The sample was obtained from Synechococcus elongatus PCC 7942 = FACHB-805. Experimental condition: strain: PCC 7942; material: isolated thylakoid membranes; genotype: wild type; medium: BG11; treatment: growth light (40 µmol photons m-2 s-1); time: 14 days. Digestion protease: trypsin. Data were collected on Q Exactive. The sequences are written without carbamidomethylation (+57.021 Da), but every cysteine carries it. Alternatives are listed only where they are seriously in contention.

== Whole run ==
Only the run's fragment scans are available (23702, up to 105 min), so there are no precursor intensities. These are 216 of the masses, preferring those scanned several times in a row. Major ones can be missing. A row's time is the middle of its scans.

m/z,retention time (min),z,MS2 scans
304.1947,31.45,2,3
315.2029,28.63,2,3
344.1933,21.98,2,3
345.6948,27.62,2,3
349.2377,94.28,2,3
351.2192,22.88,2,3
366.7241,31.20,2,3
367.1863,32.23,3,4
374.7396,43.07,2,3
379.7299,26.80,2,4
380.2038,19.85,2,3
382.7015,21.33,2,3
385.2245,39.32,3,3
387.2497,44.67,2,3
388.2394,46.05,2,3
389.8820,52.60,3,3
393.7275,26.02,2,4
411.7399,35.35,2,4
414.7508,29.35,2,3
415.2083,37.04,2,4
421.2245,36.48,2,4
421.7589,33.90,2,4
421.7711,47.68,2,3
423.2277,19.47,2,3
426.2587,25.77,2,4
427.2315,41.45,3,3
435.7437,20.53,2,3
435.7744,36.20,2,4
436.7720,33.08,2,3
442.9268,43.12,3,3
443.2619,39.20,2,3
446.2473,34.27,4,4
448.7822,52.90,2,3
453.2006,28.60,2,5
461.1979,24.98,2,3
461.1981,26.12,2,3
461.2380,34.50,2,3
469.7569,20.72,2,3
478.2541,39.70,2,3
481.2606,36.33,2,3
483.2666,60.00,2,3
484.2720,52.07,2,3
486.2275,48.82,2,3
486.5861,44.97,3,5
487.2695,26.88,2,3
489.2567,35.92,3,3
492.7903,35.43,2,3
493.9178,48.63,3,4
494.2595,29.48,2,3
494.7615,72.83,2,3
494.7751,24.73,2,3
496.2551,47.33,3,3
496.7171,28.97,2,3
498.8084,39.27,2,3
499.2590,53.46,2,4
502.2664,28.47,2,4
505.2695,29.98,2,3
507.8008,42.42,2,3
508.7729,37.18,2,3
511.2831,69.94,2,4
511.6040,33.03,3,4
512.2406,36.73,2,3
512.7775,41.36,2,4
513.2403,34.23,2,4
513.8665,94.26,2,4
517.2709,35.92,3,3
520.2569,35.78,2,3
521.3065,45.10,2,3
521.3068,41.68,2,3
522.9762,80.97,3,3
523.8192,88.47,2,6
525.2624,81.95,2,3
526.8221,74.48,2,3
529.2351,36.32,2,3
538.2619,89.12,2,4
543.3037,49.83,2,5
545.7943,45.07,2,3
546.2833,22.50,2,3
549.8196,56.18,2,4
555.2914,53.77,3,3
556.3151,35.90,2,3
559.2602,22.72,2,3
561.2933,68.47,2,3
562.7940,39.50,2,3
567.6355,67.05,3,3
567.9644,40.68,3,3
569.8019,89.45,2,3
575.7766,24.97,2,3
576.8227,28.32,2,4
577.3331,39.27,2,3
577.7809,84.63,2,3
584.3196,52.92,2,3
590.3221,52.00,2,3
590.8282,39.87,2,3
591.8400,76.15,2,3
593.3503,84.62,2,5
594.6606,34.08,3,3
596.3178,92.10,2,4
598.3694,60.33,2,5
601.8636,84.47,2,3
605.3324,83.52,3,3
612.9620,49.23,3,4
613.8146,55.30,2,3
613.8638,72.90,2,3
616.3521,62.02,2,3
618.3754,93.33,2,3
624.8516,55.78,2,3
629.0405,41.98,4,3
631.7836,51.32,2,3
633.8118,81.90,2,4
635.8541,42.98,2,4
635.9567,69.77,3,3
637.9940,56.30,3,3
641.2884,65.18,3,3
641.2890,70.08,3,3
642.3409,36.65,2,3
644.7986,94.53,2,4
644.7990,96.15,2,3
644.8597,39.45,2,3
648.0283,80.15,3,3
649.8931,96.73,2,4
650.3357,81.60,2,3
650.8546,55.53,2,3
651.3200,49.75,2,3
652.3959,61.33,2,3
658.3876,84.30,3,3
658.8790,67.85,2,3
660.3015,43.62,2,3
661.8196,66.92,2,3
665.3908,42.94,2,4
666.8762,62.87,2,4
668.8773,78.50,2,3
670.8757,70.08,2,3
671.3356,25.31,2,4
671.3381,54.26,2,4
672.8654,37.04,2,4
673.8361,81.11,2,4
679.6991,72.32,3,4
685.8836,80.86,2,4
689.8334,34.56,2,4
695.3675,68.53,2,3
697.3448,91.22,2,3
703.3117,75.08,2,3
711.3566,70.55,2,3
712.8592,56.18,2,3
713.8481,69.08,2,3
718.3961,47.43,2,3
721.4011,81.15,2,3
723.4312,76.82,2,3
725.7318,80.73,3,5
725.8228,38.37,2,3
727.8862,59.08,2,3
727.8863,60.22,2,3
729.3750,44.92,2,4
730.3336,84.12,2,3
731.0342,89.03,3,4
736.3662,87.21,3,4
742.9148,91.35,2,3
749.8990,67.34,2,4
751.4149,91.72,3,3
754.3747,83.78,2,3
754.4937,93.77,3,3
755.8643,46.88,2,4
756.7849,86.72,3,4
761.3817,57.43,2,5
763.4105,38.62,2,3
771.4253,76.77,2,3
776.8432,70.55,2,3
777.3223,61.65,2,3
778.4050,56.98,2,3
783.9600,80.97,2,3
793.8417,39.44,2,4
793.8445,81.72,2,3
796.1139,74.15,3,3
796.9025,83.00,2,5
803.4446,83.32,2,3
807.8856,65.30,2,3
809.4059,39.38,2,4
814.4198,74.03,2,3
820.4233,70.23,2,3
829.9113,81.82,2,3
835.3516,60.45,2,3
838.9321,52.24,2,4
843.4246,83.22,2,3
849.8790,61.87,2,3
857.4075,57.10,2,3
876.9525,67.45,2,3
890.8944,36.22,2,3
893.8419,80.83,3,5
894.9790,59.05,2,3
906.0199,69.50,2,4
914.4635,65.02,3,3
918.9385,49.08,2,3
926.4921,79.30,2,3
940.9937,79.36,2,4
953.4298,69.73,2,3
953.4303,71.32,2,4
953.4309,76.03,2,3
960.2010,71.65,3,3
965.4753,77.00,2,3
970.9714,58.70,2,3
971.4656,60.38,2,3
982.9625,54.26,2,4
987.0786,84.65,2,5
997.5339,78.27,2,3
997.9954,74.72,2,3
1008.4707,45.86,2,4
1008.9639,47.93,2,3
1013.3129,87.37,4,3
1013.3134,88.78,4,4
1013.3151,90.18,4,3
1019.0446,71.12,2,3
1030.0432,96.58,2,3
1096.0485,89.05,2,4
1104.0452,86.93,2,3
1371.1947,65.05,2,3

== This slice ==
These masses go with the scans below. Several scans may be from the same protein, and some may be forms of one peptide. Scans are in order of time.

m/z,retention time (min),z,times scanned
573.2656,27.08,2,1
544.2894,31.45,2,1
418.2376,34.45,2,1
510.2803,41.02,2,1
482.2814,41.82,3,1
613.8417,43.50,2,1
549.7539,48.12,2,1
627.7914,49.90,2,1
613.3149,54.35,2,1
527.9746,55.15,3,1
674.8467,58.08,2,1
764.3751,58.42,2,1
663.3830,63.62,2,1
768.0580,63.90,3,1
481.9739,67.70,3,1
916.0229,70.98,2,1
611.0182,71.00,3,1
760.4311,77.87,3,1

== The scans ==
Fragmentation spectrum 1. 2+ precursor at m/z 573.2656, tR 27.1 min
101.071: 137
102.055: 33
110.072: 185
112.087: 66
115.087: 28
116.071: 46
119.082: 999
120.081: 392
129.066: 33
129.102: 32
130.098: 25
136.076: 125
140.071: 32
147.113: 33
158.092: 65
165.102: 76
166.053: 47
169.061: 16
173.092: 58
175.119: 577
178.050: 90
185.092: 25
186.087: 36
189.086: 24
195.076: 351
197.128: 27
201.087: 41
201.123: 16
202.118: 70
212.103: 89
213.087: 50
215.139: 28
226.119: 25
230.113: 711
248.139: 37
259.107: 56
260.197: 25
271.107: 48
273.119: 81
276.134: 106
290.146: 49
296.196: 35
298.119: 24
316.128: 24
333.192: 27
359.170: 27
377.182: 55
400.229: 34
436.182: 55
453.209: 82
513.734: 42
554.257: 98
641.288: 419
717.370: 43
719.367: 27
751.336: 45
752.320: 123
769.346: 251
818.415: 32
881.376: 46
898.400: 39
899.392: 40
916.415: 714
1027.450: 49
Labelled peaks: 916.415 y(7); 230.113 b(2); 175.119 y(1); 641.288 y(5); 120.081 imm. F; 769.346 y(6); 101.071 imm. Q; 136.076 imm. Y; 752.320 y(6)-NH3; 276.134 internal QF; 554.257 y(4); 212.103 b(2)-H2O; 453.209 y(3); 273.119 y(2)-NH3; 202.118 a(2); 112.087 imm. R-NH3; 158.092 y(1)-NH3; 377.182 b(3); 436.182 y(3)-NH3; 213.087 b(2)-NH3; 1027.450 y(8)-NH3; 290.146 y(2); 751.336 y(6)-H2O; 513.734 y(8)-H2O++; 899.392 y(7)-NH3; 898.400 y(7)-H2O; 248.139 internal QF-CO; 359.170 b(3)-H2O; 189.086 internal ST
Suggested sequence: TQFQSTYDR - 99%

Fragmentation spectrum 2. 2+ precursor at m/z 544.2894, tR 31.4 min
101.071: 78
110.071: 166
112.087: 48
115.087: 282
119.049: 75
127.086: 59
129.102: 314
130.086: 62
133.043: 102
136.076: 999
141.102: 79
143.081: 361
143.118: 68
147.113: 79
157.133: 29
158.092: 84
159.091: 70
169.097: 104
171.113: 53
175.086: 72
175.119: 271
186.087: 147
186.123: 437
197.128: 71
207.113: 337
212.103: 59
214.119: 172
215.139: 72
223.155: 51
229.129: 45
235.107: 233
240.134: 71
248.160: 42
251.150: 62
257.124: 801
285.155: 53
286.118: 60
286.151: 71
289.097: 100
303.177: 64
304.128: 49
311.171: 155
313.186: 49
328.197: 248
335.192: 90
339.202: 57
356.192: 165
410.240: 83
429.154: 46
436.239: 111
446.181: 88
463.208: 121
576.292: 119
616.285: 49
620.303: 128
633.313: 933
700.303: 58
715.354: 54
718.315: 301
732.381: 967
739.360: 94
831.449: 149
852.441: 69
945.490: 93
Labelled peaks: 732.381 y(6); 633.313 y(5); 257.124 b(3); 186.123 internal NV-CO; 143.081 b(2); 115.087 a(2); 175.119 y(1); 328.197 a(4); 214.119 internal NV; 356.192 b(4); 831.449 y(7); 186.087 internal AN; 463.208 y(3); 576.292 y(4); 133.043 imm. C(cam); 289.097 internal CQ; 945.490 y(8); 446.181 y(3)-NH3; 158.092 y(1)-NH3; 101.071 imm. Q; 286.151 y(2)-NH3; 143.118 internal GL-CO; 303.177 y(2); 715.354 y(6)-NH3; 171.113 internal GL; 285.155 internal ANV; 313.186 internal NVV; 616.285 y(5)-NH3; 112.087 imm. R-NH3; 229.129 a(3)
Suggested sequence: AANVVGLCQR - 99%

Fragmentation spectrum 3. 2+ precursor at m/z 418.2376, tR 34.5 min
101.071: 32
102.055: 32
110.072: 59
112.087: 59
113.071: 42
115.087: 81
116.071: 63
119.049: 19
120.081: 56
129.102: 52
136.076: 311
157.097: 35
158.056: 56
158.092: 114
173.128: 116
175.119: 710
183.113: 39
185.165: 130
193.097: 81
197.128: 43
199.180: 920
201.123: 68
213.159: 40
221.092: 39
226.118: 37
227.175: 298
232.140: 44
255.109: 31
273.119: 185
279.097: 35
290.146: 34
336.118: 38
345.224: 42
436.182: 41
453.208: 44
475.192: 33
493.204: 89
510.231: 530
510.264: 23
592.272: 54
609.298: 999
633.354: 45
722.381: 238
Labelled peaks: 609.298 y(5); 199.180 a(2); 175.119 y(1); 510.231 y(4); 136.076 imm. Y; 227.175 b(2); 722.381 y(6); 273.119 y(2)-NH3; 185.165 internal LV-CO; 158.092 y(1)-NH3; 493.204 y(4)-NH3; 193.097 internal GY-CO; 112.087 imm. R-NH3; 592.272 y(5)-NH3; 129.102 internal VG-CO; 453.208 y(3); 436.182 y(3)-NH3; 213.159 internal LV; 221.092 internal GY; 336.118 internal GYD; 157.097 internal VG; 279.097 internal YD; 290.146 y(2)
Suggested sequence: ILVGYDR - 99%

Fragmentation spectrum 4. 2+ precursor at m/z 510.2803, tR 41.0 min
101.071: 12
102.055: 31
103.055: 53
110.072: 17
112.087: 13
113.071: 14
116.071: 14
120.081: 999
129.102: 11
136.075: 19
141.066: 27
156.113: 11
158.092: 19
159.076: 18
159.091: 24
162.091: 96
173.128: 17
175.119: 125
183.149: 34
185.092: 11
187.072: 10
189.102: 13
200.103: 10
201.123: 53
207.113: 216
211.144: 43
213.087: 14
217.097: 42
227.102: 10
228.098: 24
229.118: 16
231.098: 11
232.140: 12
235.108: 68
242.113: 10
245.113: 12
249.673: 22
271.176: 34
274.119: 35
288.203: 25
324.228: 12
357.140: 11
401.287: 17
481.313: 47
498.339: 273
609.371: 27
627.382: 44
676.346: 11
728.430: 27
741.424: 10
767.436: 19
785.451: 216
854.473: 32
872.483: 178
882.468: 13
Labelled peaks: 120.081 imm. F; 498.339 y(4); 207.113 a(2); 785.451 y(7); 872.483 y(8); 175.119 y(1); 235.108 b(2); 481.313 y(4)-NH3; 627.382 y(5); 211.144 internal PL; 217.097 b(2)-H2O; 274.119 b(3)-H2O; 183.149 internal PL-CO; 271.176 y(2)-NH3; 854.473 y(8)-H2O; 102.055 imm. E; 141.066 internal GT-H2O; 728.430 y(6); 609.371 y(5)-H2O; 288.203 y(2); 249.673 y(4)++; 158.092 y(1)-NH3; 767.436 y(7)-H2O; 159.076 internal GT; 401.287 y(3); 213.087 internal TE-H2O; 112.087 imm. R-NH3; 324.228 internal PLL; 231.098 internal TE; 227.102 internal EP
Suggested sequence: FSGTEPLLR - 99%

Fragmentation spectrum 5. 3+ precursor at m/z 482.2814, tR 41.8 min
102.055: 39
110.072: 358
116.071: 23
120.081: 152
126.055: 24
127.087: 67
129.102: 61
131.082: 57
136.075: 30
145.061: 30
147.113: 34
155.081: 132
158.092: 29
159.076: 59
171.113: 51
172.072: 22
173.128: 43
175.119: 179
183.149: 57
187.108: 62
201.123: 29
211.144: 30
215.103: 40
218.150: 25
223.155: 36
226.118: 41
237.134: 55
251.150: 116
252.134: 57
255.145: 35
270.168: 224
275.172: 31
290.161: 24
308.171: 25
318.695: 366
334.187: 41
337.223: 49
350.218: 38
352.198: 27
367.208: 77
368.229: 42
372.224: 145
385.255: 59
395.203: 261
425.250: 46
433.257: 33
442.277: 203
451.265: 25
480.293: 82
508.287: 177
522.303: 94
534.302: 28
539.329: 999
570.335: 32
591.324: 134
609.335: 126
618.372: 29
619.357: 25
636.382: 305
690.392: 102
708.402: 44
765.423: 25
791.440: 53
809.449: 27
Labelled peaks: 539.329 y(5); 318.695 y(6)++; 110.072 imm. H; 636.382 y(6); 395.203 b(4); 270.168 y(5)++; 442.277 y(4); 175.119 y(1); 508.287 b(5); 591.324 b(6)-H2O; 155.081 internal PG; 609.335 b(6); 251.150 internal HL; 690.392 b(7)-H2O; 522.303 y(5)-NH3; 480.293 a(5); 367.208 a(4); 127.087 internal PG-CO; 159.076 b(2); 385.255 y(3); 131.082 a(2); 183.149 internal PI-CO; 252.134 internal PPG; 237.134 internal VH; 791.440 b(8)-H2O; 171.113 internal AV; 425.250 y(4)-NH3; 708.402 b(7); 173.128 internal TV-CO; 368.229 y(3)-NH3; 334.187 internal HLT-H2O; 350.218 internal VHL; 223.155 internal HL-CO; 211.144 internal PI; 201.123 internal TV; 158.092 y(1)-NH3; 809.449 b(8); 352.198 internal HLT; 308.171 internal AVH; 619.357 y(6)-NH3; 451.265 internal VHLT
Suggested sequence: SAVHLTVTPPGPIR - 99%

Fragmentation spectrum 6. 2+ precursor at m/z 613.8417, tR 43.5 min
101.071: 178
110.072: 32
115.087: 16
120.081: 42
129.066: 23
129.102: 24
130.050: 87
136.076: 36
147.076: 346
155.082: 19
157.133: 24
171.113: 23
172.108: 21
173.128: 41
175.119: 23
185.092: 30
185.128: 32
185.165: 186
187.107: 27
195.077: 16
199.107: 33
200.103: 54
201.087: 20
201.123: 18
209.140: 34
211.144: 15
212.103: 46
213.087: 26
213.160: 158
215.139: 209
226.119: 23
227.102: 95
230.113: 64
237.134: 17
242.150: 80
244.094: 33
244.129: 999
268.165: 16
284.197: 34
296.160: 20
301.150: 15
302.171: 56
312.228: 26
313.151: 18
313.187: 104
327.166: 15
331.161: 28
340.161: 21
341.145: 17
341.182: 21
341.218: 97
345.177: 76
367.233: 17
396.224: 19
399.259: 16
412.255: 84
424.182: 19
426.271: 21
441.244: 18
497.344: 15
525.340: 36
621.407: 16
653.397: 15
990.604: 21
Labelled peaks: 244.129 y(2); 147.076 y(1); 185.165 a(2); 101.071 imm. Q; 213.160 b(2); 313.187 internal LQA; 341.218 b(3); 227.102 y(2)-NH3; 130.050 y(1)-NH3; 412.255 b(4); 242.150 internal LQ; 345.177 y(3); 230.113 internal QT; 200.103 internal QA; 212.103 internal QT-H2O; 525.340 b(5); 199.107 internal TP; 185.128 internal AL; 331.161 internal TQT; 157.133 internal AL-CO; 171.113 internal TP-CO; 129.066 y(1)-H2O; 226.119 y(2)-H2O; 426.271 internal LQAL; 172.108 internal QA-CO; 313.151 internal TQT-H2O; 441.244 internal QALQ; 327.166 y(3)-H2O; 653.397 b(6); 497.344 a(5)
Suggested sequence: VLQALQTQTPQ - 99%

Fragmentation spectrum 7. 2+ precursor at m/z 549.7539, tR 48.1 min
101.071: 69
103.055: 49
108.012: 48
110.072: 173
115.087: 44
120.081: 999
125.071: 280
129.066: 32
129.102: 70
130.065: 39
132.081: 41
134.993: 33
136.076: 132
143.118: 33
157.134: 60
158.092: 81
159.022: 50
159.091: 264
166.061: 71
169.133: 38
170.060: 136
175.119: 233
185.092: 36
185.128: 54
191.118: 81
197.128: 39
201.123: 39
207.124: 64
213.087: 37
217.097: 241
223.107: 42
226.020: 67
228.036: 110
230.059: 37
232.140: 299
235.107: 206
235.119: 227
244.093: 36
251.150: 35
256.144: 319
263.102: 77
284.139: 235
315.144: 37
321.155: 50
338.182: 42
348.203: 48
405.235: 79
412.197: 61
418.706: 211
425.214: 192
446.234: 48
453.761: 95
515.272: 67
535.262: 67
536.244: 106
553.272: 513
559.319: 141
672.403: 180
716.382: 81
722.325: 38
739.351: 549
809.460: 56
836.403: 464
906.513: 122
Labelled peaks: 120.081 imm. F; 739.351 y(5); 553.272 y(4); 836.403 y(6); 256.144 internal PW-CO; 159.091 imm. W; 284.139 internal PW; 175.119 y(1); 418.706 y(6)++; 235.107 a(2); 425.214 y(3); 136.076 imm. Y; 536.244 y(4)-NH3; 158.092 y(1)-NH3; 263.102 b(2); 101.071 imm. Q; 535.262 y(4)-H2O; 412.197 internal PWQ; 321.155 y(2)-NH3; 338.182 y(2); 722.325 y(5)-NH3; 213.087 internal DP; 315.144 internal WQ; 185.092 internal DP-CO
Suggested sequence: FDPWQSYR - 98%

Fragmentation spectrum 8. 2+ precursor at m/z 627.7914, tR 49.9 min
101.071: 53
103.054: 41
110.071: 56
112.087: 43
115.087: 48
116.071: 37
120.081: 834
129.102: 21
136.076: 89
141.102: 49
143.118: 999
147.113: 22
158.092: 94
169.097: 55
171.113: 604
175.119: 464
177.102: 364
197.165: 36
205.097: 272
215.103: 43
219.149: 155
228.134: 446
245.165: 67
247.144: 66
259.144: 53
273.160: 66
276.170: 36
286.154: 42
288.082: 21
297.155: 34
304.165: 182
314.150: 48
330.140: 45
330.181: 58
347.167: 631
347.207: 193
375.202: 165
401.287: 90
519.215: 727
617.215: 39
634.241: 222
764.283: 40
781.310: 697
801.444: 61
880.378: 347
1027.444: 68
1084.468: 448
Labelled peaks: 143.118 a(2); 120.081 imm. F; 519.215 y(5); 781.310 y(7); 347.167 y(3); 171.113 b(2); 175.119 y(1); 1084.468 y(10); 228.134 b(3); 177.102 internal GF-CO; 880.378 y(8); 205.097 internal GF; 634.241 y(6); 347.207 a(4); 304.165 internal VGF; 375.202 b(4); 219.149 internal FV-CO; 158.092 y(1)-NH3; 1027.444 y(9); 247.144 internal FV; 330.140 y(3)-NH3; 112.087 imm. R-NH3; 764.283 y(7)-NH3; 617.215 y(6)-NH3; 288.082 internal DGD
Suggested sequence: AVGFVFDGDGDR - 99%

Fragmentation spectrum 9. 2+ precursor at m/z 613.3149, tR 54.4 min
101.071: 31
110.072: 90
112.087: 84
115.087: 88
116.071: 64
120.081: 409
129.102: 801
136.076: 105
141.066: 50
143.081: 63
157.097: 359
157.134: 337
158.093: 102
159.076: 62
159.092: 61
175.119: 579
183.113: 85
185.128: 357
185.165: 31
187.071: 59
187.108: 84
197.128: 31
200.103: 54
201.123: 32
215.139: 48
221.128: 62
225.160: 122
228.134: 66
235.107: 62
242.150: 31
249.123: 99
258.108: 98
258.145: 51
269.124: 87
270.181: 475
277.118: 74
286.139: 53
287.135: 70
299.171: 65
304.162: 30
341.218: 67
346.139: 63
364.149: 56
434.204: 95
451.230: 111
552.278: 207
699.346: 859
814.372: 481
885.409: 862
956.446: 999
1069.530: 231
Labelled peaks: 956.446 y(8); 885.409 y(7); 699.346 y(5); 129.102 a(2); 175.119 y(1); 814.372 y(6); 270.181 b(3); 120.081 imm. F; 157.097 b(2); 185.128 internal IA; 157.134 internal IA-CO; 1069.530 y(9); 552.278 y(4); 451.230 y(3); 158.093 y(1)-NH3; 249.123 internal FT; 258.108 internal AAD; 434.204 y(3)-NH3; 115.087 internal AA-CO; 112.087 imm. R-NH3; 277.118 internal FE; 287.135 y(2)-NH3; 341.218 b(4); 346.139 internal DFT-H2O; 143.081 internal AA; 159.076 internal AD-CO; 221.128 internal FT-CO; 187.071 internal AD; 364.149 internal DFT; 304.162 y(2)
Suggested sequence: GVIAADFTFER - 99%

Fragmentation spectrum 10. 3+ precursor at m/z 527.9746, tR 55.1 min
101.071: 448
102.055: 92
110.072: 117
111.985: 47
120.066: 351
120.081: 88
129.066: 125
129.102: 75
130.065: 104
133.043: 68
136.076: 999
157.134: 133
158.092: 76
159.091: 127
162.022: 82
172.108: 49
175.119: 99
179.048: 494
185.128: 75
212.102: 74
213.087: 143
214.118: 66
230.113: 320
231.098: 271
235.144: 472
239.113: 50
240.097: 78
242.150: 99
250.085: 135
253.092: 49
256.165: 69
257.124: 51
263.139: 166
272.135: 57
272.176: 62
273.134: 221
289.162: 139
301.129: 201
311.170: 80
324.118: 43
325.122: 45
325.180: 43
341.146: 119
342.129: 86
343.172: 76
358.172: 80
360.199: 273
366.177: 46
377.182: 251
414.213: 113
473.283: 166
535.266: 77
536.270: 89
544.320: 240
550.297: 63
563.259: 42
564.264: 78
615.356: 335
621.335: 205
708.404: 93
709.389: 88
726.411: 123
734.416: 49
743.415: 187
Labelled peaks: 101.071 a(1); 615.356 y(7); 360.199 y(4); 544.320 y(6); 743.415 y(8); 473.283 y(5); 289.162 y(3); 726.411 b(7); 175.119 y(1); 242.150 internal IAG; 708.404 b(7)-H2O; 120.081 b(2)-H2O++; 709.389 b(7)-NH3; 343.172 y(4)-NH3; 158.092 y(1)-NH3; 256.165 internal LAA; 272.135 y(3)-NH3
Suggested sequence: QKVDLAAIQAAIAGGR - 99%

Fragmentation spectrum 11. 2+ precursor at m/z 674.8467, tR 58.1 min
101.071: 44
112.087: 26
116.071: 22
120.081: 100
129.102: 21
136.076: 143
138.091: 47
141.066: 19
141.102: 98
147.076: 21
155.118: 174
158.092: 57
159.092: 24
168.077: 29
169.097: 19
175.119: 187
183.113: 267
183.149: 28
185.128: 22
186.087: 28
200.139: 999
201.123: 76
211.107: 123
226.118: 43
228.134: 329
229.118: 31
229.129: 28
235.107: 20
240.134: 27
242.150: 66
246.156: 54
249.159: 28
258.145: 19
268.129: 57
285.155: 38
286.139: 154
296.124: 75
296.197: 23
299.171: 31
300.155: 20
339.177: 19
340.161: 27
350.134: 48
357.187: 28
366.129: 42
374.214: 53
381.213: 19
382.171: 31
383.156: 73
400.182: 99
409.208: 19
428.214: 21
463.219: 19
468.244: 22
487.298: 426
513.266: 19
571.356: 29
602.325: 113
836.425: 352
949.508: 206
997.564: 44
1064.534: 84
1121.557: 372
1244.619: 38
Labelled peaks: 200.139 a(2); 487.298 y(4); 1121.557 y(10); 836.425 y(7); 228.134 b(2); 949.508 y(8); 175.119 y(1); 286.139 internal LGD; 136.076 imm. Y; 211.107 b(2)-NH3; 602.325 y(5); 400.182 b(4); 1064.534 y(9); 201.123 internal DL-CO; 383.156 b(4)-NH3; 242.150 internal LQ; 158.092 y(1)-NH3; 268.129 b(3)-NH3; 246.156 y(2); 374.214 y(3); 350.134 internal YAD; 101.071 imm. Q; 285.155 b(3); 229.118 internal DL; 382.171 b(4)-H2O; 229.129 y(2)-NH3; 357.187 y(3)-NH3; 112.087 imm. R-NH3; 428.214 internal ADLQ; 300.155 internal ADL; 235.107 internal YA; 463.219 internal DLYA; 513.266 b(5)
Suggested sequence: NLGDLYADLQAR - 99%

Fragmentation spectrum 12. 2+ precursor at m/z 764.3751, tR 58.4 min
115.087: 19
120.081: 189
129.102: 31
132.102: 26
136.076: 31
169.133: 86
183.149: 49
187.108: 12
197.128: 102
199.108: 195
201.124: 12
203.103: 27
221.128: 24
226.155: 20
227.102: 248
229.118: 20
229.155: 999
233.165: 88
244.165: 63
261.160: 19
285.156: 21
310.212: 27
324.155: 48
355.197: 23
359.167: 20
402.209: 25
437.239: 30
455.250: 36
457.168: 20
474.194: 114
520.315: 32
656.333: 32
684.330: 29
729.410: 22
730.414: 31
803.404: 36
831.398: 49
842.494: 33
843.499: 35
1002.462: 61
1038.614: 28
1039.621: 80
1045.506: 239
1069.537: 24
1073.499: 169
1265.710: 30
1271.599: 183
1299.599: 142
Labelled peaks: 229.155 y(2); 227.102 internal PE; 1045.506 a(11); 199.108 internal PE-CO; 120.081 imm. F; 1271.599 a(13); 1073.499 b(11); 1299.599 b(13); 474.194 b(4); 233.165 internal LF-CO; 1002.462 b(10); 831.398 b(7); 324.155 internal PEP; 455.250 y(4); 803.404 a(7); 656.333 a(6); 437.239 y(4)-H2O; 684.330 b(6); 132.102 y(1); 359.167 b(3); 457.168 b(4)-NH3; 261.160 internal LF
Suggested sequence: SDRDPLFGGGAPEPL - 99%

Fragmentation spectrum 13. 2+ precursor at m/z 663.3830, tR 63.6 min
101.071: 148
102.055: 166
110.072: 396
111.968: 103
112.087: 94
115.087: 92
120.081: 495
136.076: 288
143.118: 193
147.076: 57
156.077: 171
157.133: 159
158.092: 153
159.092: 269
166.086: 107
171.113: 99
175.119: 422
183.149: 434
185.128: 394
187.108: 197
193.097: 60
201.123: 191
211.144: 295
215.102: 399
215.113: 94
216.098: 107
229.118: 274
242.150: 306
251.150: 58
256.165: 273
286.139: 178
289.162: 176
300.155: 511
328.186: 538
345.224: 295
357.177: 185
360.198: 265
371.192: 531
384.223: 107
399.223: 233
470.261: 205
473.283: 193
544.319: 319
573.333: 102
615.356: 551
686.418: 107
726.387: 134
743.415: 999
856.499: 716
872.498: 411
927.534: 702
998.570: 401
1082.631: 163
Against scan 10, the neutral mass is about 256.15 Da lighter. Recurring here: that scan's y(1), y(3), y(4), y(5), y(6), y(7) and y(8). Moved by the same mass: scan 10's b(7) to 470.261 (b(5) here).
Labelled peaks: 743.415 y(8); 856.499 y(9); 927.534 y(10); 615.356 y(7); 328.186 b(3); 371.192 internal DLAA; 300.155 internal DLA; 175.119 y(1); 998.570 y(11); 215.102 b(2); 185.128 internal LA; 544.319 y(6); 242.150 internal IQ; 229.118 internal DL; 256.165 internal LAA; 360.198 y(4); 399.223 b(4); 470.261 b(5); 187.108 a(2); 473.283 y(5); 201.123 internal DL-CO; 289.162 y(3); 157.133 internal LA-CO; 158.092 y(1)-NH3; 101.071 imm. Q; 726.387 y(8)-NH3; 384.223 internal AAIQ; 215.113 y(2)-NH3; 112.087 imm. R-NH3
Suggested sequence: VDLAAIQAAIAGGR - 99%

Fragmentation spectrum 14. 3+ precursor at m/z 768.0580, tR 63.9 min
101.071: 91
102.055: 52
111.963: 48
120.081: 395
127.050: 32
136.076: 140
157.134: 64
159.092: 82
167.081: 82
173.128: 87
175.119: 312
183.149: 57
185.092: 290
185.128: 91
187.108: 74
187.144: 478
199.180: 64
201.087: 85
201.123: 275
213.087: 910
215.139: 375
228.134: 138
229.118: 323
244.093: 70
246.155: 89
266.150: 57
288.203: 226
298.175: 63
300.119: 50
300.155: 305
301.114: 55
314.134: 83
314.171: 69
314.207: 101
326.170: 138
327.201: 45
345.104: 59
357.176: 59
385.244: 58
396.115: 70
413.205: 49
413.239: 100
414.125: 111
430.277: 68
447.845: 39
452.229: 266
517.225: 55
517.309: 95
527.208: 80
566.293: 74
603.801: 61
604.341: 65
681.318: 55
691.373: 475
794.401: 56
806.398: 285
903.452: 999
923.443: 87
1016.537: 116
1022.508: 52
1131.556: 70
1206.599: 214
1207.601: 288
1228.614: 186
Labelled peaks: 903.452 y(9); 213.087 internal PD; 691.373 y(7); 120.081 imm. F; 229.118 b(2); 175.119 y(1); 300.155 b(3); 185.092 internal PD-CO; 806.398 y(8); 201.123 a(2); 452.229 y(9)++; 1228.614 y(12); 326.170 internal PDL; 1016.537 y(10); 413.239 b(4); 517.309 y(5); 101.071 imm. Q; 185.128 internal AL; 246.155 y(2); 201.087 internal EA; 314.134 internal TPD; 1131.556 y(11); 244.093 internal DQ; 314.171 internal EAL; 430.277 y(4); 604.341 y(6); 157.134 internal AL-CO; 357.176 internal LDQ; 385.244 a(4); 301.114 internal DQG; 102.055 imm. E; 300.119 internal PDS; 413.205 internal LPDS
Suggested sequence: VEALLDQGFTPDLPDSSSAIAR - 99%

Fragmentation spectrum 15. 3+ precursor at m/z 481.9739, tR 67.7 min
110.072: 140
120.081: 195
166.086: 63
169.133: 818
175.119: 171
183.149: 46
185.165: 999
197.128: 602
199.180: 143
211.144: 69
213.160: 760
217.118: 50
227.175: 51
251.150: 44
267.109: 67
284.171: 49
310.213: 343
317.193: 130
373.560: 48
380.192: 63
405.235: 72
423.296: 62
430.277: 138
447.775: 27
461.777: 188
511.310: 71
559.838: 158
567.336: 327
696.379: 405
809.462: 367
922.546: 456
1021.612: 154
Labelled peaks: 185.165 a(2); 169.133 internal PV-CO; 213.160 b(2); 197.128 internal PV; 922.546 y(8); 696.379 y(6); 809.462 y(7); 310.213 internal IPV; 567.336 y(5); 461.777 y(8)++; 175.119 y(1); 559.838 y(10)++; 1021.612 y(9); 199.180 internal LI-CO; 110.072 imm. H; 430.277 y(4); 317.193 y(3); 405.235 y(7)++; 511.310 y(9)++; 211.144 internal IP; 267.109 internal EH; 380.192 internal IEH; 423.296 b(4); 227.175 internal LI; 284.171 y(5)++; 373.560 y(10)+++; 183.149 internal IP-CO; 251.150 internal HL
Suggested sequence: VLIPVLIEHLAAR - 99%

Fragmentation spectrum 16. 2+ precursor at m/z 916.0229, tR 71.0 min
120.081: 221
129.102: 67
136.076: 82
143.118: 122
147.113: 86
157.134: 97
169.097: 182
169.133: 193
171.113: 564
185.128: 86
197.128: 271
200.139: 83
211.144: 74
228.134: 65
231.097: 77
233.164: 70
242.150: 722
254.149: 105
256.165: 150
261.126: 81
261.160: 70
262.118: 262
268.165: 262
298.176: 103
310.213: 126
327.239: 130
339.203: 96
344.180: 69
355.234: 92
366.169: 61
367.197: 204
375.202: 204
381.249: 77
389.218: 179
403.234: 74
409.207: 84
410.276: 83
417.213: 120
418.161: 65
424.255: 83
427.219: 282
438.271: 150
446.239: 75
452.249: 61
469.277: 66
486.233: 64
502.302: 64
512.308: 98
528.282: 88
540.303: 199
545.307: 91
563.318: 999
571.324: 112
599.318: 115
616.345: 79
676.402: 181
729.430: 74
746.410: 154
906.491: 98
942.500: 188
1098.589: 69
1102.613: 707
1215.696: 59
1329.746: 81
Labelled peaks: 563.318 y(5); 242.150 b(3); 1102.613 y(10); 171.113 b(2); 427.219 internal PVTE; 197.128 internal PV; 262.118 internal FN; 120.081 imm. F; 367.197 y(3); 375.202 internal LFN; 540.303 internal PVTEL; 169.133 internal PV-CO; 676.402 y(6); 256.165 internal AAL; 327.239 a(4); 310.213 internal IPV; 143.118 a(2); 417.213 internal PVGY; 599.318 b(6)-NH3; 254.149 internal PVG; 298.176 internal PVT; 906.491 y(8); 157.134 internal AL-CO; 355.234 b(4); 185.128 internal AL; 147.113 y(1); 200.139 internal NI-CO; 424.255 internal NIPV; 136.076 imm. Y; 1329.746 y(12); 616.345 b(6); 231.097 internal TE; 446.239 internal ALFN; 403.234 internal AALF; 211.144 internal IP; 729.430 b(7); 261.160 internal LF; 233.164 internal LF-CO; 344.180 internal TEL; 129.102 y(1)-H2O; 228.134 internal NI; 502.302 b(5); 1215.696 y(11)
Suggested sequence: VAALFNIPVTELPVGYK - 99%

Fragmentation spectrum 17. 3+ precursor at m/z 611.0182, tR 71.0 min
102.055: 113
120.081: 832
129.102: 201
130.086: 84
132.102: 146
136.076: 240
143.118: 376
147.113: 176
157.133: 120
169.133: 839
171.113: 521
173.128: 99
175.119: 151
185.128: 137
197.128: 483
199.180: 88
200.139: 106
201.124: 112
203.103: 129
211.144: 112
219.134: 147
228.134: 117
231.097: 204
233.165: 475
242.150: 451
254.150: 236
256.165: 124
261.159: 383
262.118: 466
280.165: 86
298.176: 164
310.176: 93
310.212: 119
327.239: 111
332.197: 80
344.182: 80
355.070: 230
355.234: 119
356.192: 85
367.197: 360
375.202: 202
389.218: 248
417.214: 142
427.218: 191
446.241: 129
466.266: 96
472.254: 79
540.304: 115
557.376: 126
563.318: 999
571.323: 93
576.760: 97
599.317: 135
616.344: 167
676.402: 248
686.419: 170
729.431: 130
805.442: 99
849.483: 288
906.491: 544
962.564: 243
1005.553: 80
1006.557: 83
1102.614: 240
The same neutral mass as scan 16, in a different charge state and at about the same time. The peaks in common include scan 16's b(6), b(7), y(1), y(3), y(5), y(6), y(8) and y(10).
Labelled peaks: 563.318 y(5); 169.133 internal PV-CO; 120.081 imm. F; 906.491 y(8); 171.113 b(2); 197.128 internal PV; 262.118 internal FN; 242.150 b(3); 143.118 a(2); 367.197 y(3); 676.402 y(6); 136.076 imm. Y; 1102.614 y(10); 254.150 internal PVG; 231.097 internal TE; 375.202 internal LFN; 129.102 y(1)-H2O; 427.218 internal PVTE; 147.113 y(1); 616.344 b(6); 298.176 internal PVT; 417.214 internal PVGY; 185.128 internal AL; 599.317 b(6)-NH3; 729.431 b(7); 203.103 internal TE-CO; 446.241 internal ALFN; 256.165 internal AAL; 157.133 internal AL-CO; 310.212 internal IPV; 355.234 b(4); 228.134 internal NI; 540.304 internal PVTEL; 102.055 imm. E; 211.144 internal IP; 201.124 internal VT; 327.239 a(4); 200.139 internal NI-CO; 805.442 y(7); 173.128 internal VT-CO; 466.266 y(4); 310.176 y(2); 280.165 internal PVT-H2O; 130.086 y(1)-NH3; 1006.557 y(9) iso1; 1005.553 y(9); 344.182 internal TEL; 332.197 internal ALF; 472.254 internal FNIP
Suggested sequence: VAALFNIPVTELPVGYK - 99%
Probable second peptide in the scan: LFIYEVIGLR, charge 2, m/z 611.86; its peaks: 175.119 y(1); 261.159 b(2); 557.376 y(5); 686.419 y(6); 849.483 y(7); 962.564 y(8)

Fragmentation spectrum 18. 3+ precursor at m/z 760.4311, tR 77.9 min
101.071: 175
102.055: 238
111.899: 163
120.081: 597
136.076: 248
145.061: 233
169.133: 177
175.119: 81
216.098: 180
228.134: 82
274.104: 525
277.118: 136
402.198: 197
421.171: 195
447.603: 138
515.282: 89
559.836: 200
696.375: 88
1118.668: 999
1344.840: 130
Against scan 15, this peptide measures about 835.37 Da heavier. Shared peaks include scan 15's y(1), y(6) and y(10)++.
Labelled peaks: 1118.668 y(10); 120.081 imm. F; 274.104 b(3); 102.055 imm. E; 145.061 b(2); 559.836 y(10)++; 402.198 internal SSQV; 421.171 b(4); 216.098 internal SQ; 101.071 imm. Q; 277.118 internal EF; 1344.840 y(12); 696.375 y(6); 228.134 internal QV; 175.119 y(1)
Suggested sequence: SGEFLSSQVLIPVLIEHLAAR - 90%

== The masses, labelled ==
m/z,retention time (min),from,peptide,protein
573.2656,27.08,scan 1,TQFQSTYDR,Phosphoglucomutase (Q31NS1)
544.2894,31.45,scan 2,AANVVGLCQR,Phosphoglucomutase (Q31NS1)
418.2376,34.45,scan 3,ILVGYDR,Phosphoglucomutase (Q31NS1)
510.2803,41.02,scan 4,FSGTEPLLR,Phosphoglucomutase (Q31NS1)
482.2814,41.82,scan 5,SAVHLTVTPPGPIR,Phosphoglucomutase (Q31NS1)
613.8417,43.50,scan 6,VLQALQTQTPQ,Phosphoglucomutase (Q31NS1)
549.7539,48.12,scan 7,FDPWQSYR,Phosphoglucomutase (Q31NS1)
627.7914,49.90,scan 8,AVGFVFDGDGDR,Phosphoglucomutase (Q31NS1)
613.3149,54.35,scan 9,GVIAADFTFER,Phosphoglucomutase (Q31NS1)
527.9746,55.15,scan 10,QKVDLAAIQAAIAGGR,Phosphoglucomutase (Q31NS1)
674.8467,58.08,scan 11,NLGDLYADLQAR,Phosphoglucomutase (Q31NS1)
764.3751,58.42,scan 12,SDRDPLFGGGAPEPL,Phosphoglucomutase (Q31NS1)
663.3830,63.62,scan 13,VDLAAIQAAIAGGR,Phosphoglucomutase (Q31NS1)
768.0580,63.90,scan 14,VEALLDQGFTPDLPDSSSAIAR,Phosphoglucomutase (Q31NS1)
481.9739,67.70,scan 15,VLIPVLIEHLAAR,Phosphoglucomutase (Q31NS1)
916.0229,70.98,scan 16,VAALFNIPVTELPVGYK,Phosphoglucomutase (Q31NS1)
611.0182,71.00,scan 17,VAALFNIPVTELPVGYK,Phosphoglucomutase (Q31NS1)
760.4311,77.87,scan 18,SGEFLSSQVLIPVLIEHLAAR,Phosphoglucomutase (Q31NS1)

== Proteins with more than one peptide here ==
- Scans 1, 2, 3, 4, 5, 6, 7, 8, 9, 10, 11, 12, 13, 14, 15, 16, 17 and 18: 17 peptides of Phosphoglucomutase (Synpcc7942_1268, Q31NS1). These scans cover residues 2-15, 23-33, 57-63, 142-171, 176-191, 220-244, 254-265, 272-292, 312-328, 377-397, 411-421 and 451-459 of its 484 residues.